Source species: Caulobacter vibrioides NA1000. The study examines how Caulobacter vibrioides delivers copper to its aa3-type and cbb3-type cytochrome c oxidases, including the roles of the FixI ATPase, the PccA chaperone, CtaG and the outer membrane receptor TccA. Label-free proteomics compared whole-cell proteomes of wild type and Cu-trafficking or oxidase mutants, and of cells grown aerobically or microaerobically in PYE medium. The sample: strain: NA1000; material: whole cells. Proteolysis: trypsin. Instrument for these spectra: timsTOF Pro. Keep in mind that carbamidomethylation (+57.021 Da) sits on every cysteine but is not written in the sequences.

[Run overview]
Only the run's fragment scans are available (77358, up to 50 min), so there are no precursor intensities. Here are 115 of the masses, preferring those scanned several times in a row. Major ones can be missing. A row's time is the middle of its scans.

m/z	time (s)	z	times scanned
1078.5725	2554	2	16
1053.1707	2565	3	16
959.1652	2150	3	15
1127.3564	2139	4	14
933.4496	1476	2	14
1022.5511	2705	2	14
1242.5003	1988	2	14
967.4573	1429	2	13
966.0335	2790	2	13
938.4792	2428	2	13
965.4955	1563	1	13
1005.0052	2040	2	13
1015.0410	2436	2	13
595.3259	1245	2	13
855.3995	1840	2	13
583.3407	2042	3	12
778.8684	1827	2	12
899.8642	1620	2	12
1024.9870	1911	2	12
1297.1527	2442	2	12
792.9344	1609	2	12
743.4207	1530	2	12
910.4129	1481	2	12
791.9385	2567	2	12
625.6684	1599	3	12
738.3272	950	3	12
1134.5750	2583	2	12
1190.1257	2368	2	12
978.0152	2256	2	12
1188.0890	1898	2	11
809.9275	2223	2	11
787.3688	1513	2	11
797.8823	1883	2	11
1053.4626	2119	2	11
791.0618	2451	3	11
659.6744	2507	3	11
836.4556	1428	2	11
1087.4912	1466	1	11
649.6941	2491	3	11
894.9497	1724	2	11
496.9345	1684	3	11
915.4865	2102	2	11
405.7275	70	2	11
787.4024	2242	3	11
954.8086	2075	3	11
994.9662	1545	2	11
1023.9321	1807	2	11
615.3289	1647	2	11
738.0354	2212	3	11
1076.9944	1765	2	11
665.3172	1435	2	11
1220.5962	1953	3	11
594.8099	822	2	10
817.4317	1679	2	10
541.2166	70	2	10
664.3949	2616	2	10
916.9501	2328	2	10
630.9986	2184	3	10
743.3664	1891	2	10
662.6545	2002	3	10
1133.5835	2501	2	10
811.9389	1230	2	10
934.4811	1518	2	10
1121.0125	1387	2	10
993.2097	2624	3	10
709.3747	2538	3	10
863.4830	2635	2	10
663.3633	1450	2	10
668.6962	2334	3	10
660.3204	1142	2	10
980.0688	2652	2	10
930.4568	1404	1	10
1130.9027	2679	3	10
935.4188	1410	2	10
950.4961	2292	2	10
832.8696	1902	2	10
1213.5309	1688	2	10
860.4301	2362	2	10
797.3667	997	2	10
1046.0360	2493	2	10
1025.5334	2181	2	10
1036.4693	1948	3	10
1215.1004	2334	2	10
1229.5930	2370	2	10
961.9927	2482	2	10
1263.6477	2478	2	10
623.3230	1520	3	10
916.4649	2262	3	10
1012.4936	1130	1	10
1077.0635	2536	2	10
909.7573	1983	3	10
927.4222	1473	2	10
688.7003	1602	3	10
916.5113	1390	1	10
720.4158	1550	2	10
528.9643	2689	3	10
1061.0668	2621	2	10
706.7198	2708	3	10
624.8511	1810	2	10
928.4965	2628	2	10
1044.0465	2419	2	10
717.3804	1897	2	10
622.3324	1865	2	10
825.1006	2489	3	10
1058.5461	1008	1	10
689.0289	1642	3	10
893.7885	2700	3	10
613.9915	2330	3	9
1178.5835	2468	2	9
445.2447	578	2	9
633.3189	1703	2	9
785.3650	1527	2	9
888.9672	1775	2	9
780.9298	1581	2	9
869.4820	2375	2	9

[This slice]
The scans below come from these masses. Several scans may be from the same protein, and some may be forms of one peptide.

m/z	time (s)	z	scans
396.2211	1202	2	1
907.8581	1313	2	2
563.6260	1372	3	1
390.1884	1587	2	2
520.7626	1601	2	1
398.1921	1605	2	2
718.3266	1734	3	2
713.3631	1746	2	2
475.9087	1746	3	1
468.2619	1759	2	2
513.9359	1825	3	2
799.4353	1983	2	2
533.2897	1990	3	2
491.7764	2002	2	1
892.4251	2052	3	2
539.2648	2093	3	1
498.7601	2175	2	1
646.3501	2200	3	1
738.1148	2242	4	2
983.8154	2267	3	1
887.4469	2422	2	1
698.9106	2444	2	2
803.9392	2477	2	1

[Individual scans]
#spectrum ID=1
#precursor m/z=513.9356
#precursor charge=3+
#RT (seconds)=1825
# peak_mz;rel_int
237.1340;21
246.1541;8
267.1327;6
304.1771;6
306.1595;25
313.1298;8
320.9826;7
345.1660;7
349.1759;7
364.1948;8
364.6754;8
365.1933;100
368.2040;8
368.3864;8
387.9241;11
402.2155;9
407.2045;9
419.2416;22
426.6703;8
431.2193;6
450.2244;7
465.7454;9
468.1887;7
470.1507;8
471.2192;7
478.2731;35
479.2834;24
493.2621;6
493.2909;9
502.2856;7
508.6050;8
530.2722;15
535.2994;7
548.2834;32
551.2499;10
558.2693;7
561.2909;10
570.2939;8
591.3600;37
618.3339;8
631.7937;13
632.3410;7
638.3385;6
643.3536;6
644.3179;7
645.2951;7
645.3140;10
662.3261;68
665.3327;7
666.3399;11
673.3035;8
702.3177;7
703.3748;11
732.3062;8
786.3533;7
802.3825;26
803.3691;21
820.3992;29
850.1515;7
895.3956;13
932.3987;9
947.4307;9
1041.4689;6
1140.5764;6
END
Peak annotations: 306.1595 = y2+; 419.2416 = y3+; 548.2834 = y4+; 662.3261 = y5+; 820.3992 = y7+; 237.1340 = b2+; 365.1933 = b3+; 478.2731 = b4+; 591.3600 = b5+; 561.2909 = b10++; 402.2155 = y3-NH3+; 530.2722 = y4-H2O+; 644.3179 = y5-H2O+; 645.2951 = y5-NH3+; 802.3825 = y7-H2O+; 803.3691 = y7-NH3+; 932.3987 = y8-NH3+; 703.3748 = b6-NH3+; 431.2193 = b8-NH3++
Match: VHQILEGTNEIMR
Chance of being right: 0.99
Source protein: Acyl-CoA dehydrogenase, short-chain specific (CCNA_01412, A0A0H3C6G8)

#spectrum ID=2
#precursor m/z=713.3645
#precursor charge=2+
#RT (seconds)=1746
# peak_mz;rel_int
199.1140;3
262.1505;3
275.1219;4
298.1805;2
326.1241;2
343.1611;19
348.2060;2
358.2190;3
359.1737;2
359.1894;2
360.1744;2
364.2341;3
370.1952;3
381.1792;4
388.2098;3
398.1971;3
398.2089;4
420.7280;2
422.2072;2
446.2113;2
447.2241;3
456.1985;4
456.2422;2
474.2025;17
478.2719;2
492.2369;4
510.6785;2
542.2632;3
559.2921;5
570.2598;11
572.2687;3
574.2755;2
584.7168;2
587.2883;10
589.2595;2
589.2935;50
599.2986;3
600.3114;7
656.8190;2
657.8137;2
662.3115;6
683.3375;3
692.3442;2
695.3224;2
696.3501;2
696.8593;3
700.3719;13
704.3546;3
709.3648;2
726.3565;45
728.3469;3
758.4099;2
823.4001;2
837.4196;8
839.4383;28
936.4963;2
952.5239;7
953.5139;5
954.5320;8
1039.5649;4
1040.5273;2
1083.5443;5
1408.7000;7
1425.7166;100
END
Peak annotations: 262.1505 = y2+; 492.2369 = y4+; 589.2935 = y5+; 726.3565 = y6+; 839.4383 = y7+; 952.5239 = y8+; 1083.5443 = y9+; 599.2986 = y10++; 656.8190 = y11++; 343.1611 = b3+; 474.2025 = b4+; 587.2883 = b5+; 700.3719 = b6+; 837.4196 = b7+; 572.2687 = y5-NH3+; 456.1985 = b4-H2O+; 570.2598 = b5-NH3+; 683.3375 = b6-NH3+; 574.2755 = b10-NH3++; 559.2921 = a5+; 704.3546 = prec-H2O++; 1425.7166 = prec+; 359.1737 = int. NMI; 364.2341 = int. ILH
Match: LDNMILHPTESR
Chance of being right: 0.99
Source protein: Phosphotransferase family protein (CCNA_00301, A0A0H3C4Z9)

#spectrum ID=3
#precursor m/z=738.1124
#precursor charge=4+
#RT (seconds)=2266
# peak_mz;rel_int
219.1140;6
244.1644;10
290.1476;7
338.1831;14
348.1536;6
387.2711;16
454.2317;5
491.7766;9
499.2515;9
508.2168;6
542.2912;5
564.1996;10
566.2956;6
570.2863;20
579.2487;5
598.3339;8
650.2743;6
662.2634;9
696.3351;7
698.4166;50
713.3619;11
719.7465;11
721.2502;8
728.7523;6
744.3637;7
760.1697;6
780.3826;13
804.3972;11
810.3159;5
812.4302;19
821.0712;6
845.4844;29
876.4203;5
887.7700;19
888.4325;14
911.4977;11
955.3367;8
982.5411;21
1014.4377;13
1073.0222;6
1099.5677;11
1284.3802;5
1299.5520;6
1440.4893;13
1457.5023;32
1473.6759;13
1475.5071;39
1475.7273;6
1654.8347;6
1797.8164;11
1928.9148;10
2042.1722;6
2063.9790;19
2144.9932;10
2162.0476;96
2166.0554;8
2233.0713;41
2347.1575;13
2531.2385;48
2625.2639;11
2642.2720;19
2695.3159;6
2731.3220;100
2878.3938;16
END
Peak annotations: 387.2711 = y3+; 698.4166 = y6+; 845.4844 = y7+; 982.5411 = y8+; 491.7766 = y8++; 1654.8347 = y13+; 2162.0476 = y18+; 2233.0713 = y19+; 2531.2385 = y22+; 2731.3220 = y24+; 2878.3938 = y25+; 219.1140 = b2+; 290.1476 = b3+; 876.4203 = y14-H2O++; 2144.9932 = y18-NH3+; 1073.0222 = y18-NH3++; 2642.2720 = y23-H2O+; 348.1536 = int. FAE; 508.2168 = int. PHSAD
Match: AFAEGQLAPHSADWDENKHFPVDVLR
Chance of being right: 0.90
Source protein: Acyl-CoA dehydrogenase, short-chain specific (CCNA_01412, A0A0H3C6G8)
Further peaks fit a co-eluting peptide: MGGEGMVVDAPWPK/2 at m/z 737.35, with 244.1644 = y2+; 598.3339 = y5+; 662.2634 = b7+; 713.3619 = y6+; 812.4302 = y7+; 911.4977 = y8+

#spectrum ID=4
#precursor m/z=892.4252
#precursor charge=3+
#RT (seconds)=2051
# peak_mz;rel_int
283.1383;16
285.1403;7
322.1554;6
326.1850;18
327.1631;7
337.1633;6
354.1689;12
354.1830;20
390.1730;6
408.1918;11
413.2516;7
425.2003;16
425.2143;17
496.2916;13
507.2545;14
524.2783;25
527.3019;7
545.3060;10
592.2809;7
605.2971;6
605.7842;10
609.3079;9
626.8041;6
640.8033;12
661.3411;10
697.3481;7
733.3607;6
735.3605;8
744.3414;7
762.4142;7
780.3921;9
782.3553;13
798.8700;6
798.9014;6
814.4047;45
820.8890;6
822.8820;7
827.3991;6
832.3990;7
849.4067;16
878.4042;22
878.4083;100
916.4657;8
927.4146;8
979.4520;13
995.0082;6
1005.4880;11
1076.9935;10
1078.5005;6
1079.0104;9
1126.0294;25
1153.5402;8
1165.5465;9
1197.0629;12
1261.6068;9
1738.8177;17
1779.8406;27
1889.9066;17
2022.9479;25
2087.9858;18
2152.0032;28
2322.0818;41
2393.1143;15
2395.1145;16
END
Peak annotations: 609.3079 = y5+; 878.4042 = y8+; 979.4520 = y9+; 2022.9479 = y20+; 2152.0032 = y21+; 1126.0294 = y22++; 2322.0818 = y23+; 2393.1143 = y24+; 1197.0629 = y24++; 283.1383 = b3+; 354.1830 = b4+; 425.2143 = b5+; 524.2783 = b6+; 605.2971 = b13++; 640.8033 = b14++; 697.3481 = b15++; 545.3060 = y5-CH4SO+; 592.2809 = y5-NH3+; 814.4047 = y8-CH4SO+; 2087.9858 = y21-CH4SO+; 408.1918 = b5-NH3+; 507.2545 = b6-NH3+; 927.4146 = b10-NH3+; 1779.8406 = b19-H2O+; 326.1850 = a4+; 496.2916 = a6+; 337.1633 = int. GAAH
Match: GPQAAVEYGAAHGALAMTTPGDTSM[Oxidation]VR
Chance of being right: 0.90
Source protein: 2-dehydro-3-deoxygluconokinase (CCNA_01563, A0A0H3C7R2)

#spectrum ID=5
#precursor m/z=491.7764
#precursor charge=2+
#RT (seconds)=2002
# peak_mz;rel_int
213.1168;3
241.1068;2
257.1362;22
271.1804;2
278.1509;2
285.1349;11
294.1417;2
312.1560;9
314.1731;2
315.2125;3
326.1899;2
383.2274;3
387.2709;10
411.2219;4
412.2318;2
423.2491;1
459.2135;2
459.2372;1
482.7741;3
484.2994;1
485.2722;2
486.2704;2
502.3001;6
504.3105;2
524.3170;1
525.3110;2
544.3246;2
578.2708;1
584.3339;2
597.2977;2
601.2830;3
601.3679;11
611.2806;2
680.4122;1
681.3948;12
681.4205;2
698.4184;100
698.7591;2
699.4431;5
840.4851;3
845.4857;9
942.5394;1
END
Against scan 3, the neutral mass is about 1966.88 Da lighter. The peaks in common include scan 3's y3+, y6+ and y7+.
Peak annotations: 387.2709 = y3+; 502.3001 = y4+; 601.3679 = y5+; 698.4184 = y6+; 845.4857 = y7+; 423.2491 = y7++; 285.1349 = b2+; 271.1804 = y2-NH3+; 485.2722 = y4-NH3+; 584.3339 = y5-NH3+; 680.4122 = y6-H2O+; 681.3948 = y6-NH3+; 578.2708 = b5-H2O+; 257.1362 = a2+; 482.7741 = prec-H2O++; 312.1560 = int. PVD; 314.1731 = int. VDV; 411.2219 = int. PVDV
Match: HFPVDVLR
Chance of being right: 0.99
Source protein: Acyl-CoA dehydrogenase, short-chain specific (CCNA_01412, A0A0H3C6G8)

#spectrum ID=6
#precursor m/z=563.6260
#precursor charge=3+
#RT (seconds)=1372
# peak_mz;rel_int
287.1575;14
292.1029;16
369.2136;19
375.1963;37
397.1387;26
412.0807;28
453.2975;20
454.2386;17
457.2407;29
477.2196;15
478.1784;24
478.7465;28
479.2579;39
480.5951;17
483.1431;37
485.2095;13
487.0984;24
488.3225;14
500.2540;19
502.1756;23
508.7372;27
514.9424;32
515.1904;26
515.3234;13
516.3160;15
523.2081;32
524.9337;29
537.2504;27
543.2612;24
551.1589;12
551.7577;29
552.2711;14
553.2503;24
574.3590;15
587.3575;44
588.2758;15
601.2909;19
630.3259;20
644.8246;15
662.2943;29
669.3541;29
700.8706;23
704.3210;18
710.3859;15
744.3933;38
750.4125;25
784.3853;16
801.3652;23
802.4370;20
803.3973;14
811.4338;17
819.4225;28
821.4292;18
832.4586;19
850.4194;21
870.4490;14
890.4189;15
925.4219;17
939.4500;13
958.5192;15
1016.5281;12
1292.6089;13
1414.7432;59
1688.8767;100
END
Peak annotations: 375.1963 = y4+; 587.3575 = y6+; 750.4125 = y7+; 515.3234 = b5+; 939.4500 = b9+; 551.7577 = b10++; 601.2909 = b11++; 870.4490 = y8-NH3+; 669.3541 = b7-H2O+; 784.3853 = b8-H2O+
Match: TTAKLDGDHYVLNGGK
Chance of being right: 0.90
Source protein: Acyl-CoA dehydrogenase, short-chain specific (CCNA_01412, A0A0H3C6G8)

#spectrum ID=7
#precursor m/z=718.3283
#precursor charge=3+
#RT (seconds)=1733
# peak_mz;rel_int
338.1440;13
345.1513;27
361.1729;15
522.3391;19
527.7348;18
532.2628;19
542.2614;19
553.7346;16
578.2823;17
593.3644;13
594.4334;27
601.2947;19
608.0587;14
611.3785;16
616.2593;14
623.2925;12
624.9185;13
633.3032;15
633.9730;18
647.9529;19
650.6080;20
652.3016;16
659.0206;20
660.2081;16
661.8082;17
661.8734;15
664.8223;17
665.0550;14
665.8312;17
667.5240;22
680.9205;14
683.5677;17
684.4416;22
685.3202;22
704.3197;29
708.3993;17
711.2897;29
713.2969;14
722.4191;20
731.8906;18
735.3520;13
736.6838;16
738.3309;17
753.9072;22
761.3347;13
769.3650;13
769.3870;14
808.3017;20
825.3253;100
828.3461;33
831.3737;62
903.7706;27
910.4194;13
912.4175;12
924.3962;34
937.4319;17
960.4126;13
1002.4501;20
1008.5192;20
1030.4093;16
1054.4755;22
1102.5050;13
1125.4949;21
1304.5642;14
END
Peak annotations: 711.2897 = y5+; 825.3253 = y6+; 924.3962 = y7+; 704.3197 = b6+; 664.8223 = b12++; 808.3017 = y6-NH3+; 553.7346 = y9-NH3++; 1304.5642 = y11-NH3+; 652.3016 = y11-H2O++; 616.2593 = b5-NH3+; 912.4175 = b8-NH3+; 542.2614 = b10-H2O++
Match: KM[Oxidation]GWNAQPTAQVNFDNCR
Chance of being right: 0.60
Source protein: Acyl-CoA dehydrogenase, short-chain specific (CCNA_01412, A0A0H3C6G8), if the peptide is right

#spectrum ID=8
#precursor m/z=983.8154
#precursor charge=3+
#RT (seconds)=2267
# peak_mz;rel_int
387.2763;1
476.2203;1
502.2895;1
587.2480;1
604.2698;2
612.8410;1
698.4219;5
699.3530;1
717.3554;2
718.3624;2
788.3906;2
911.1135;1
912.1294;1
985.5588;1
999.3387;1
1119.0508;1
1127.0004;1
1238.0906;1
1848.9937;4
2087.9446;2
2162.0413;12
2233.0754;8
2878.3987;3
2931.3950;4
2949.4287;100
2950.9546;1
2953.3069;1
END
The same neutral mass as scan 3, at another charge and at about the same time. The peaks in common include scan 3's y3+, y6+, y18+, y19+ and y25+.
Peak annotations: 387.2763 = y3+; 502.2895 = y4+; 698.4219 = y6+; 612.8410 = y10++; 2162.0413 = y18+; 2233.0754 = y19+; 911.1135 = y24+++; 2878.3987 = y25+; 476.2203 = b5+; 604.2698 = b6+; 717.3554 = b7+; 788.3906 = b8+; 587.2480 = b6-NH3+; 699.3530 = b7-H2O+; 2087.9446 = b19-NH3+; 2949.4287 = prec+
Match: AFAEGQLAPHSADWDENKHFPVDVLR
Chance of being right: 0.90
Source protein: Acyl-CoA dehydrogenase, short-chain specific (CCNA_01412, A0A0H3C6G8)

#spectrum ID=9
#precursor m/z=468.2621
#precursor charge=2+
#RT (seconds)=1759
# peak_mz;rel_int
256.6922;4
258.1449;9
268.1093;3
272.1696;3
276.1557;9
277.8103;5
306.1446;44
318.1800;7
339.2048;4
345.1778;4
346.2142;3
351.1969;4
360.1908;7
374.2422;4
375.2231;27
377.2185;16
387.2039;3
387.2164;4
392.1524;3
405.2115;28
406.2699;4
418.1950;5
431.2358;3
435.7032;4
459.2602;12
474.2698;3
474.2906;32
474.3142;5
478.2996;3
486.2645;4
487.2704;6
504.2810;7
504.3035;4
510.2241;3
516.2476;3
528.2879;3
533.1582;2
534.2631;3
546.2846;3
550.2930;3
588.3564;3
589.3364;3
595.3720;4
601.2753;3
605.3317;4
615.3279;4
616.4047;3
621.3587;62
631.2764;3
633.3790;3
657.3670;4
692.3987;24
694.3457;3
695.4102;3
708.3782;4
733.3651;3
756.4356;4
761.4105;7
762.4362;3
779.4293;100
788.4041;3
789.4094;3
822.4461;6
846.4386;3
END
Peak annotations: 276.1557 = y2+; 375.2231 = y3+; 474.2906 = y4+; 621.3587 = y5+; 692.3987 = y6+; 779.4293 = y7+; 789.4094 = b8+; 258.1449 = y2-H2O+; 761.4105 = y7-H2O+; 431.2358 = y8-NH3++; 459.2602 = prec-H2O++; 306.1446 = int. SAF; 318.1800 = int. AFV; 346.2142 = int. FVV; 405.2115 = int. VSAF
Match: GVSAFVVEK
Chance of being right: 0.99
Source protein: Acyl-CoA dehydrogenase, short-chain specific (CCNA_01412, A0A0H3C6G8)

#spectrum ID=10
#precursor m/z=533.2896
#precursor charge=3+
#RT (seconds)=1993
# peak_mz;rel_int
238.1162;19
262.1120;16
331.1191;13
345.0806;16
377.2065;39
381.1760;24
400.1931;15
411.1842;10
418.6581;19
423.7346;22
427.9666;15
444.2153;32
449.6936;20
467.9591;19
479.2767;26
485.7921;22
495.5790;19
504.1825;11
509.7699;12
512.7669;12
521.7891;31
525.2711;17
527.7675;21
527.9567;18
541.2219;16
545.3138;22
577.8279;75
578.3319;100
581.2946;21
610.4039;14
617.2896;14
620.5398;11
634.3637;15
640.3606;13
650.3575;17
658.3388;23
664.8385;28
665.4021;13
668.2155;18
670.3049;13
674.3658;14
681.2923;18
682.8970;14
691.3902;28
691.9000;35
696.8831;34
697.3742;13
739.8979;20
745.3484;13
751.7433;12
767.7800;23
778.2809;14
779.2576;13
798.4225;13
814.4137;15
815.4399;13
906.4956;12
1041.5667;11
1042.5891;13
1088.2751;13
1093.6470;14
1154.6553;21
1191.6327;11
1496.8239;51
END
Peak annotations: 377.2065 = y3+; 658.3388 = y6+; 1041.5667 = y9+; 1154.6553 = y10+; 577.8279 = y10++; 634.3637 = y11++; 691.3902 = y12++; 1496.8239 = y13+; 331.1191 = b3+; 444.2153 = b4+; 512.7669 = y9-NH3++; 739.8979 = y13-H2O++; 411.1842 = int. PPSE; 578.3319 = y10++ M+1
Match: TDNILNIRPPSETK
Chance of being right: 0.99
Source protein: 2-dehydro-3-deoxygluconokinase (CCNA_01563, A0A0H3C7R2)

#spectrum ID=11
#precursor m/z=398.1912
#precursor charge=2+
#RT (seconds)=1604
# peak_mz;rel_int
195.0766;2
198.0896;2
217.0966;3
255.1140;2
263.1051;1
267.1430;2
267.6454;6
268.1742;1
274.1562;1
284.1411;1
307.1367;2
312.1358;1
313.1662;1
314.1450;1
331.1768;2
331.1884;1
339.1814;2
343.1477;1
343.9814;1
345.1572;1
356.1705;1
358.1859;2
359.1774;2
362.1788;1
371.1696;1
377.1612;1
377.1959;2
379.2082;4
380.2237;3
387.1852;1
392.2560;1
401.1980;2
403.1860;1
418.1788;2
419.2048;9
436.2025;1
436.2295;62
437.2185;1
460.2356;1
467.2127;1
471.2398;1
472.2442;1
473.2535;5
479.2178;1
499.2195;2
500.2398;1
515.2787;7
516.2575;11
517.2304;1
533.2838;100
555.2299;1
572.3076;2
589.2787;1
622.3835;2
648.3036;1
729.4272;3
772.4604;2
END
Peak annotations: 379.2082 = y3+; 436.2295 = y4+; 533.2838 = y5+; 267.1430 = y5++; 648.3036 = y6+; 263.1051 = b2+; 362.1788 = y3-NH3+; 419.2048 = y4-NH3+; 516.2575 = y5-NH3+
Match: FDPGFGR
Chance of being right: 0.98
Source protein: 2-dehydro-3-deoxygluconokinase (CCNA_01563, A0A0H3C7R2)

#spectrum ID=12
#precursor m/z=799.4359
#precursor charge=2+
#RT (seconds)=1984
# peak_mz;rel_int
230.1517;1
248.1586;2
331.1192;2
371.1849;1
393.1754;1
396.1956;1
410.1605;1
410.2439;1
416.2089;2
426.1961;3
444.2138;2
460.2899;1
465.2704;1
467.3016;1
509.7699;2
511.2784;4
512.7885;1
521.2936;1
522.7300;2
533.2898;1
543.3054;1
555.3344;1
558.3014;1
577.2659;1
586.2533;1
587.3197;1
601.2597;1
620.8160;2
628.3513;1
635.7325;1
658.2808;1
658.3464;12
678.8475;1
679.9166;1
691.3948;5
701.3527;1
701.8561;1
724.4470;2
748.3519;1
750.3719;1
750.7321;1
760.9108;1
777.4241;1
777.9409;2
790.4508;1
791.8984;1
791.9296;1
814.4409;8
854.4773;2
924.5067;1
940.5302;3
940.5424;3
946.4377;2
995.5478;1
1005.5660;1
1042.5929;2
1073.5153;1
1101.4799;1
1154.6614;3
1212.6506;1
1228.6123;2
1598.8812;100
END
Same neutral mass as scan 10, in a different charge state and at about the same time. Recurring here: scan 10's b3+, b4+, y6+, y10+ and y12++.
Peak annotations: 248.1586 = y2+; 658.3464 = y6+; 814.4409 = y7+; 521.2936 = y9++; 1154.6614 = y10+; 691.3948 = y12++; 331.1192 = b3+; 444.2138 = b4+; 940.5302 = b8+; 230.1517 = y2-H2O+; 512.7885 = y9-NH3++; 426.1961 = b4-H2O+
Match: TDNILNIRPPSETK
Chance of being right: 0.99
Source protein: 2-dehydro-3-deoxygluconokinase (CCNA_01563, A0A0H3C7R2)

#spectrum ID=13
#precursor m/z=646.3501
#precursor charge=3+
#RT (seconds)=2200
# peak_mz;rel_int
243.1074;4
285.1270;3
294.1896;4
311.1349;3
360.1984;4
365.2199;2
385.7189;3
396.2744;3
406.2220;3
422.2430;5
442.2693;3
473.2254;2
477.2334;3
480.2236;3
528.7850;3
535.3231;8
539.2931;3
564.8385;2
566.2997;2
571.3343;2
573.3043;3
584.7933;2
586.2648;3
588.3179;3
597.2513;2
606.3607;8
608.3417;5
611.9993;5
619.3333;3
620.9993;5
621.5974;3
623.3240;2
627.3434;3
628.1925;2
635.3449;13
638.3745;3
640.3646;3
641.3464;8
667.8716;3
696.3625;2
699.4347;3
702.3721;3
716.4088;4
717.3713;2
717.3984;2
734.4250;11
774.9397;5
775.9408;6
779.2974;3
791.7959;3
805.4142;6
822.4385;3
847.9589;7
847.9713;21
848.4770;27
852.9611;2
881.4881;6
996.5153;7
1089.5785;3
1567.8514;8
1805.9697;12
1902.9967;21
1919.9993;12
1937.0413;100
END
Peak annotations: 422.2430 = y3+; 535.3231 = y4+; 606.3607 = y5+; 734.4250 = y6+; 881.4881 = y7+; 996.5153 = y8+; 667.8716 = y11++; 847.9713 = y14++; 608.3417 = y15+++; 243.1074 = b2+; 528.7850 = b9++; 822.4385 = b14++; 717.3984 = y6-NH3+; 1805.9697 = y15-NH3+; 586.2648 = b5-NH3+; 1937.0413 = prec+; 848.4770 = y14++ M+1
Match: NQFGRPLKDFQALQFK
Chance of being right: 0.99
Source protein: Acyl-CoA dehydrogenase, short-chain specific (CCNA_01412, A0A0H3C6G8)

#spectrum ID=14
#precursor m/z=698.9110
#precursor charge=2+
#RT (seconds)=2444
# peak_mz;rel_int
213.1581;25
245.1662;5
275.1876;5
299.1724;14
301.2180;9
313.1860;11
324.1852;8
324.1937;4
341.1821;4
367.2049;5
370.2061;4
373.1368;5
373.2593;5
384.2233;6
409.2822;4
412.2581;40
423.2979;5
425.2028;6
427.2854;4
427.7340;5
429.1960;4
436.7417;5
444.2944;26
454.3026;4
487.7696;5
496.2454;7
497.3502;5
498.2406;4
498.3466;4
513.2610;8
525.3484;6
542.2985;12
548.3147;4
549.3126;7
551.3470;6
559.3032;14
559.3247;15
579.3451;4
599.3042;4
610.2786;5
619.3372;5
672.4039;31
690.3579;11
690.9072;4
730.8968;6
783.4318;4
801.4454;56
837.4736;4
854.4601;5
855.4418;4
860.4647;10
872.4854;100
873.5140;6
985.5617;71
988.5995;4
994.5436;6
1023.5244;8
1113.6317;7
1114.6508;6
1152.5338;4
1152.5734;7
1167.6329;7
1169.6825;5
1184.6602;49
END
Peak annotations: 444.2944 = y4+; 559.3247 = y5+; 672.4039 = y6+; 801.4454 = y7+; 872.4854 = y8+; 436.7417 = y8++; 985.5617 = y9+; 1113.6317 = y10+; 1184.6602 = y11+; 213.1581 = b2+; 412.2581 = b4+; 525.3484 = b5+; 542.2985 = y5-NH3+; 783.4318 = y7-H2O+; 854.4601 = y8-H2O+; 855.4418 = y8-NH3+; 427.7340 = y8-H2O++; 548.3147 = y10-H2O++; 1167.6329 = y11-NH3+; 579.3451 = b6-NH3+; 299.1724 = int. VAQ; 313.1860 = int. AQI; 384.2233 = int. AQIA; 429.1960 = int. AEID
Match: IVAQIAEIDGLVR
Chance of being right: 0.99
Source protein: Methyl-accepting chemotaxis protein (CCNA_02940, A0A0H3CDH7)

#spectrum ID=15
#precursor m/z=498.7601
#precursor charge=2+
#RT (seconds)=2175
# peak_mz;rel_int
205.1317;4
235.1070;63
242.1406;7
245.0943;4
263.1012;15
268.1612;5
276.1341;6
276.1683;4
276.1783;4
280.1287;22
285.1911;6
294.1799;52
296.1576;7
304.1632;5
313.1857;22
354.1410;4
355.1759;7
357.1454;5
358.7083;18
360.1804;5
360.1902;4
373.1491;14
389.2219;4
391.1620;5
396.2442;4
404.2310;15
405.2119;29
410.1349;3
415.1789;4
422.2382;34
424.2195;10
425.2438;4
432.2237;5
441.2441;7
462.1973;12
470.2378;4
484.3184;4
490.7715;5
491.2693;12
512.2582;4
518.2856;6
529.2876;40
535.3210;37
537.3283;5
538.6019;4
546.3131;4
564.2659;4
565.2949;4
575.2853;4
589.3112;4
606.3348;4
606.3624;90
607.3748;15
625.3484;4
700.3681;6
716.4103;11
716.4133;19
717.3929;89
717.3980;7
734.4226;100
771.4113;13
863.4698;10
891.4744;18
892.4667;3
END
Relative to scan 13, this peptide measures about 940.52 Da lighter. Recurring here: scan 13's y3+, y4+, y5+ and y6+.
Peak annotations: 294.1799 = y2+; 422.2382 = y3+; 535.3210 = y4+; 268.1612 = y4++; 606.3624 = y5+; 734.4226 = y6+; 441.2441 = y7++; 263.1012 = b2+; 391.1620 = b3+; 462.1973 = b4+; 575.2853 = b5+; 276.1683 = y2-H2O+; 404.2310 = y3-H2O+; 405.2119 = y3-NH3+; 717.3929 = y6-NH3+; 245.0943 = b2-H2O+; 373.1491 = b3-H2O+; 235.1070 = a2+; 276.1341 = int. FQ; 313.1857 = int. QAL
Match: DFQALQFK
Chance of being right: 0.99
Source protein: Acyl-CoA dehydrogenase, short-chain specific (CCNA_01412, A0A0H3C6G8)

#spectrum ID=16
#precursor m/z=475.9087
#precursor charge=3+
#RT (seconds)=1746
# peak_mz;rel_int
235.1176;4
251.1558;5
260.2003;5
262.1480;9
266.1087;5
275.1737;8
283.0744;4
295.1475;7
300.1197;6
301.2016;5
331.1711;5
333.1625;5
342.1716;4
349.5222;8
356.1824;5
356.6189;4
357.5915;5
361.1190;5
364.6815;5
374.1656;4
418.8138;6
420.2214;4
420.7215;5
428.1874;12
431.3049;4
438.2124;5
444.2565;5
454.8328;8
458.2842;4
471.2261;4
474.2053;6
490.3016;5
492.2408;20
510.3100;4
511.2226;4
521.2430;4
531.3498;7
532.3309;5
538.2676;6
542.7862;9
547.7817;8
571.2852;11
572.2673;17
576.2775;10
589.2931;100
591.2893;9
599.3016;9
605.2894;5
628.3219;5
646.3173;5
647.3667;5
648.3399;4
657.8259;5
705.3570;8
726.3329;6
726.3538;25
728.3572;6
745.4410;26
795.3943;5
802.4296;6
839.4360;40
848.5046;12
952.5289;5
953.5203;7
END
The same neutral mass as scan 2, in a different charge state and at about the same time. Recurring here: scan 2's b4+, y2+, y4+, y5+, y6+, y7+, y8+ and y10++.
Peak annotations: 262.1480 = y2+; 492.2408 = y4+; 589.2931 = y5+; 295.1475 = y5++; 726.3538 = y6+; 839.4360 = y7+; 420.2214 = y7++; 952.5289 = y8+; 599.3016 = y10++; 438.2124 = y11+++; 474.2053 = b4+; 374.1656 = y3-NH3+; 571.2852 = y5-H2O+; 572.2673 = y5-NH3+; 235.1176 = int. HP; 361.1190 = int. DNM
Match: LDNMILHPTESR
Chance of being right: 0.99
Source protein: Phosphotransferase family protein (CCNA_00301, A0A0H3C4Z9)

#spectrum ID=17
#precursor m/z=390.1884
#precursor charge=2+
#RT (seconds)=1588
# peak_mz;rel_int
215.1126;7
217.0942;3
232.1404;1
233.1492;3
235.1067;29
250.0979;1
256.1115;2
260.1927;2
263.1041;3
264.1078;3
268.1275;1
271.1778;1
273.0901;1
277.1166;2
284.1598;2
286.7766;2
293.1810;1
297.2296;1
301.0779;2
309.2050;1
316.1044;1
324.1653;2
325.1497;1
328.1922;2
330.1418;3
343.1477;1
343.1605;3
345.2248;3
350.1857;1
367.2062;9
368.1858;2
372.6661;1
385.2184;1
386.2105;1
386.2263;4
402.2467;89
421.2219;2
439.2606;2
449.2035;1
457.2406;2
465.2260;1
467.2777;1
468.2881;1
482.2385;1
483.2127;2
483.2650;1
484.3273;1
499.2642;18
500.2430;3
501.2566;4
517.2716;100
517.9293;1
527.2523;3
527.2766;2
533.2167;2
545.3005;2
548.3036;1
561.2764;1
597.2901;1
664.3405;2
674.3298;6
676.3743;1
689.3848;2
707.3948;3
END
Peak annotations: 232.1404 = y2+; 345.2248 = y3+; 402.2467 = y4+; 517.2716 = y5+; 664.3405 = y6+; 263.1041 = b2+; 215.1126 = y2-NH3+; 385.2184 = y4-NH3+; 499.2642 = y5-H2O+; 500.2430 = y5-NH3+; 324.1653 = y6-NH3++; 235.1067 = a2+; 343.1605 = int. DGLG
Match: DFDGLGR
Chance of being right: 0.99
Source protein: 2-dehydro-3-deoxygluconokinase (CCNA_01563, A0A0H3C7R2)

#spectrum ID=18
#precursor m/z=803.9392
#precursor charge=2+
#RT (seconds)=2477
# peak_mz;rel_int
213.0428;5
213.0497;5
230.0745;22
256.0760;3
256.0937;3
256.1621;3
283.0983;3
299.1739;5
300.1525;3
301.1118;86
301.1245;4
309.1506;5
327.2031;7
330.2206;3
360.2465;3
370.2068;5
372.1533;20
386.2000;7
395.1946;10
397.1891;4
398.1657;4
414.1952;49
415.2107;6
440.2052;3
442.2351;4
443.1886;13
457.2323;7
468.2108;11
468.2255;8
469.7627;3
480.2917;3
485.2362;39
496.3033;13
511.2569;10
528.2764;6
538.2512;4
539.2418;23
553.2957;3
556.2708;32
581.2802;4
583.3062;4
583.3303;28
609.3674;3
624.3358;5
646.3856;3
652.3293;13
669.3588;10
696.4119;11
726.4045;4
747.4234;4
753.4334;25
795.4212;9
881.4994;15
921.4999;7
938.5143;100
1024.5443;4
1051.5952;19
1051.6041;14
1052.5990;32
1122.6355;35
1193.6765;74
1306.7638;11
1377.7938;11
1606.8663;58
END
Peak annotations: 496.3033 = y4+; 583.3303 = y5+; 696.4119 = y6+; 753.4334 = y7+; 881.4994 = y8+; 938.5143 = y9+; 469.7627 = y9++; 1051.6041 = y10+; 1122.6355 = y11+; 1193.6765 = y12+; 1306.7638 = y13+; 1377.7938 = y14+; 230.0745 = b2+; 301.1118 = b3+; 414.1952 = b4+; 485.2362 = b5+; 556.2708 = b6+; 669.3588 = b7+; 1024.5443 = b11+; 921.4999 = y9-NH3+; 213.0497 = b2-NH3+; 283.0983 = b3-H2O+; 468.2108 = b5-NH3+; 539.2418 = b6-NH3+; 652.3293 = b7-NH3+; 386.2000 = a4+; 528.2764 = a6+; 795.4212 = prec-NH3++; 1606.8663 = prec+; 327.2031 = int. AIAA; 370.2068 = int. NAIA
Match: DNAIAALGQGLSHLAR
Chance of being right: 0.99
Source protein: Methyl-accepting chemotaxis protein (CCNA_02940, A0A0H3CDH7)

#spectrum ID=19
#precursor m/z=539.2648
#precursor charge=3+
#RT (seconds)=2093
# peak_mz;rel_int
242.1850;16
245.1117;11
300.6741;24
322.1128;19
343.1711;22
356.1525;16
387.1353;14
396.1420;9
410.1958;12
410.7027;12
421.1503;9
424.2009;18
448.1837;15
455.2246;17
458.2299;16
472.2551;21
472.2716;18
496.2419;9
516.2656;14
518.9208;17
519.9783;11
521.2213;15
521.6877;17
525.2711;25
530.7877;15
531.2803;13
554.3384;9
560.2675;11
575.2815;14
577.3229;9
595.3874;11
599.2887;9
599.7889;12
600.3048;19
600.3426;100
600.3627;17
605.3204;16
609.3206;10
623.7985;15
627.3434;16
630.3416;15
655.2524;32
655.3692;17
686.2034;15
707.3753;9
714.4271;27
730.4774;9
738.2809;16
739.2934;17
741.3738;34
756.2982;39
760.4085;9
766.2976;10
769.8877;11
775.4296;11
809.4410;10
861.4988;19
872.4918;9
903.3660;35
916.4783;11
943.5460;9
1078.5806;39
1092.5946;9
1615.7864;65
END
Peak annotations: 472.2551 = y4+; 600.3426 = y5+; 300.6741 = y5++; 655.2524 = b5+; 756.2982 = b6+; 903.3660 = b7+; 455.2246 = y4-NH3+; 943.5460 = y8-H2O+; 472.2716 = y8-H2O++; 322.1128 = b3-H2O+; 738.2809 = b6-H2O+; 599.2887 = b10-H2O++; 599.7889 = b10-NH3++; 1615.7864 = prec+
Match: HDSWETFLKAPER
Chance of being right: 0.90
Source protein: tRNA (cytidine(34)-2'-O)-methyltransferase (trmL, A0A0H3C4U6)

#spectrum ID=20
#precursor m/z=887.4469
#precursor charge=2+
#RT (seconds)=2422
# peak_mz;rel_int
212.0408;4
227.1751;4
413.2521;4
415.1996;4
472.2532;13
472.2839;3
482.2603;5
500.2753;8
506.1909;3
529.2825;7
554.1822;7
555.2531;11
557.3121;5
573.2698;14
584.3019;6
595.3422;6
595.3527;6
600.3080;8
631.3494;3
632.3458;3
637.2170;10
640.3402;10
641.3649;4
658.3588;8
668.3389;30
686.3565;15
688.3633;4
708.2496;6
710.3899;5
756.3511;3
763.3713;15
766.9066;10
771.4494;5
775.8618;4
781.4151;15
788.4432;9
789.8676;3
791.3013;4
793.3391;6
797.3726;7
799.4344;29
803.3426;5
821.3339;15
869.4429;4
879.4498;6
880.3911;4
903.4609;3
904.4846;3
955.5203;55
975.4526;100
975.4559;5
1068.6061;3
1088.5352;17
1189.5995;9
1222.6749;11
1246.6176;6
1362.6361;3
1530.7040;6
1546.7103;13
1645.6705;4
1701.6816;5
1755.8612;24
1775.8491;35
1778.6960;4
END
Peak annotations: 472.2532 = y4+; 600.3080 = y5+; 763.3713 = y6+; 975.4526 = y8+; 1088.5352 = y9+; 1189.5995 = y10+; 1246.6176 = y11+; 227.1751 = b2+; 413.2521 = b3+; 686.3565 = b6+; 799.4344 = b7+; 1530.7040 = y13-NH3+; 668.3389 = b6-H2O+; 781.4151 = b7-H2O+; 658.3588 = a6+; 415.1996 = int. LWD
Match: ILWDGTLPDYQPAER
Chance of being right: 0.99
Source protein: Phosphotransferase family protein (CCNA_00301, A0A0H3C4Z9)

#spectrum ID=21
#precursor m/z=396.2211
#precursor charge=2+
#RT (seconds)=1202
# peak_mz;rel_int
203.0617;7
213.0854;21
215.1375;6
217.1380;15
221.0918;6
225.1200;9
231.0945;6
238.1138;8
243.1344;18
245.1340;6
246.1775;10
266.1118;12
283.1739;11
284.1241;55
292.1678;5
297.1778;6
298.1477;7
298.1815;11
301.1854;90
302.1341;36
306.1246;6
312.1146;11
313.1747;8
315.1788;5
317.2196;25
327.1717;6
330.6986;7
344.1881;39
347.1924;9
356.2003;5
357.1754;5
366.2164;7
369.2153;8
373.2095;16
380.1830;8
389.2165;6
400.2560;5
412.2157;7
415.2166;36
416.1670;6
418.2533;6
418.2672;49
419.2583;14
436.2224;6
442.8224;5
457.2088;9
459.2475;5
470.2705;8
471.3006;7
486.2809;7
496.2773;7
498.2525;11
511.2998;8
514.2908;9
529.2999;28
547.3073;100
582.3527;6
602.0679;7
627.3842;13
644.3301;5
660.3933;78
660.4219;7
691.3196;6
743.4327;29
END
Peak annotations: 246.1775 = y2+; 317.2196 = y3+; 418.2672 = y4+; 547.3073 = y5+; 660.3933 = y6+; 330.6986 = y6++; 245.1340 = b2+; 400.2560 = y4-H2O+; 529.2999 = y5-H2O+; 457.2088 = b4-H2O+; 217.1380 = a2+; 284.1241 = int. ETA-H2O; 302.1341 = int. ETA; 415.2166 = int. IETA
Match: MIETAVK
Chance of being right: 0.98
Source protein: 2-dehydro-3-deoxygluconokinase (CCNA_01563, A0A0H3C7R2)

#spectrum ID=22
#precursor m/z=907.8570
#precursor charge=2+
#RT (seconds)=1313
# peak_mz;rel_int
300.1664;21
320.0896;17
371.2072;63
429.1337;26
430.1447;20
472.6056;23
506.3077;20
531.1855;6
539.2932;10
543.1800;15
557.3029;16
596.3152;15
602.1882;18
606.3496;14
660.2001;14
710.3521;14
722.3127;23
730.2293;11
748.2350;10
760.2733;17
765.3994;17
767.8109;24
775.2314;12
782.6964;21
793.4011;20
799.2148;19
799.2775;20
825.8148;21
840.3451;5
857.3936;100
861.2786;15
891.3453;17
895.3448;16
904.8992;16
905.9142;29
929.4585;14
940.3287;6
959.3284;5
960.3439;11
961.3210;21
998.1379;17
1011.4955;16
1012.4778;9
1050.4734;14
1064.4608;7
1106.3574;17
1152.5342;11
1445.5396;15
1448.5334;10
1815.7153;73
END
Peak annotations: no assignments
Match: no reliable match

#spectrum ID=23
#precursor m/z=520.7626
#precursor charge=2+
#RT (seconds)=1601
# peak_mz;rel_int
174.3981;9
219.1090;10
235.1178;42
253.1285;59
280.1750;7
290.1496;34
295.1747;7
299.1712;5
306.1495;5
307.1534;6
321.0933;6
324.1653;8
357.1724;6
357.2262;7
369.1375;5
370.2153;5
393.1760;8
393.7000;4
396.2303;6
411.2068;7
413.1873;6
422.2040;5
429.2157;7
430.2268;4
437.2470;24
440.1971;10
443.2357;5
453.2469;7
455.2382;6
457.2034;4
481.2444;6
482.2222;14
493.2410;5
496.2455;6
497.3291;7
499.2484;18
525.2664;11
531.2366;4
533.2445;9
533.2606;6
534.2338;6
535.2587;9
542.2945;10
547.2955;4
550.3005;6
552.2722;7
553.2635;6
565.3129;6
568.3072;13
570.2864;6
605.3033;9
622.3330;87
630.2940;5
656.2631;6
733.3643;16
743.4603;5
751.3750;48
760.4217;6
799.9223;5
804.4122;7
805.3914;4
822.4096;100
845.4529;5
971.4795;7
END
Against scan 3, this peptide measures about 1908.91 Da lighter. Shared peaks include that scan's b2+ and b3+. Shifted by that mass: that scan's y19+ to 324.1653 (y3+ here), y22+ to 622.3330 (y6+ here), y24+ to 822.4096 (y8+ here).
Peak annotations: 253.1285 = y2+; 324.1653 = y3+; 437.2470 = y4+; 565.3129 = y5+; 622.3330 = y6+; 751.3750 = y7+; 822.4096 = y8+; 219.1090 = b2+; 290.1496 = b3+; 235.1178 = y2-H2O+; 605.3033 = y6-NH3+; 733.3643 = y7-H2O+; 804.4122 = y8-H2O+; 805.3914 = y8-NH3+; 299.1712 = int. GQL
Match: AFAEGQLAPH
Chance of being right: 0.99
Source protein: Acyl-CoA dehydrogenase, short-chain specific (CCNA_01412, A0A0H3C6G8)

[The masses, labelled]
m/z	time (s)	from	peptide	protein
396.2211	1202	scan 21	MIETAVK	2-dehydro-3-deoxygluconokinase (A0A0H3C7R2)
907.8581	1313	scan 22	unassigned	-
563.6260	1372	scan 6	TTAKLDGDHYVLNGGK	Acyl-CoA dehydrogenase, short-chain specific (A0A0H3C6G8)
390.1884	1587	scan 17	DFDGLGR	2-dehydro-3-deoxygluconokinase (A0A0H3C7R2)
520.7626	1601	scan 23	AFAEGQLAPH	Acyl-CoA dehydrogenase, short-chain specific (A0A0H3C6G8)
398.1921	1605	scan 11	FDPGFGR	2-dehydro-3-deoxygluconokinase (A0A0H3C7R2)
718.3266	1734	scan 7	KM[Oxidation]GWNAQPTAQVNFDNCR (uncertain)	Acyl-CoA dehydrogenase, short-chain specific (A0A0H3C6G8), if the peptide is right
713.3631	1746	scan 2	LDNMILHPTESR	Phosphotransferase family protein (A0A0H3C4Z9)
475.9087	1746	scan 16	LDNMILHPTESR	Phosphotransferase family protein (A0A0H3C4Z9)
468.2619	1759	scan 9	GVSAFVVEK	Acyl-CoA dehydrogenase, short-chain specific (A0A0H3C6G8)
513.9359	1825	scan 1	VHQILEGTNEIMR	Acyl-CoA dehydrogenase, short-chain specific (A0A0H3C6G8)
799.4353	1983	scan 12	TDNILNIRPPSETK	2-dehydro-3-deoxygluconokinase (A0A0H3C7R2)
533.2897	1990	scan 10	TDNILNIRPPSETK	2-dehydro-3-deoxygluconokinase (A0A0H3C7R2)
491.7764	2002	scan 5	HFPVDVLR	Acyl-CoA dehydrogenase, short-chain specific (A0A0H3C6G8)
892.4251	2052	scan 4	GPQAAVEYGAAHGALAMTTPGDTSM[Oxidation]VR	2-dehydro-3-deoxygluconokinase (A0A0H3C7R2)
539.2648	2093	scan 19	HDSWETFLKAPER	trmL
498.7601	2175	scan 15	DFQALQFK	Acyl-CoA dehydrogenase, short-chain specific (A0A0H3C6G8)
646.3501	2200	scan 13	NQFGRPLKDFQALQFK	Acyl-CoA dehydrogenase, short-chain specific (A0A0H3C6G8)
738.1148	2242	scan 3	AFAEGQLAPHSADWDENKHFPVDVLR	Acyl-CoA dehydrogenase, short-chain specific (A0A0H3C6G8)
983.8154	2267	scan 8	AFAEGQLAPHSADWDENKHFPVDVLR	Acyl-CoA dehydrogenase, short-chain specific (A0A0H3C6G8)
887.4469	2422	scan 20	ILWDGTLPDYQPAER	Phosphotransferase family protein (A0A0H3C4Z9)
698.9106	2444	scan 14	IVAQIAEIDGLVR	Methyl-accepting chemotaxis protein (A0A0H3CDH7)
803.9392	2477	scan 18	DNAIAALGQGLSHLAR	Methyl-accepting chemotaxis protein (A0A0H3CDH7)

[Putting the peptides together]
- Scans 1, 3, 5, 6, 8, 9, 13, 15 and 23: 8 peptides of Acyl-CoA dehydrogenase, short-chain specific (CCNA_01412, A0A0H3C6G8). These scans cover residues 20-45, 140-155, 180-188, 269-284 and 359-371 of its 381 residues. Scan 7 may belong here too.
- Scans 2, 16 and 20: 2 peptides of Phosphotransferase family protein (CCNA_00301, A0A0H3C4Z9). These scans cover residues 129-143 and 225-236 of its 360 residues.
- Scans 4, 10, 11, 12, 17 and 21: 5 peptides of 2-dehydro-3-deoxygluconokinase (CCNA_01563, A0A0H3C7R2). These scans cover residues 2-15, 28-34, 97-103, 252-258 and 325-351 of its 368 residues.
- Scans 14 and 18: 2 peptides of Methyl-accepting chemotaxis protein (CCNA_02940, A0A0H3CDH7). These scans cover residues 223-238 and 449-461 of its 534 residues.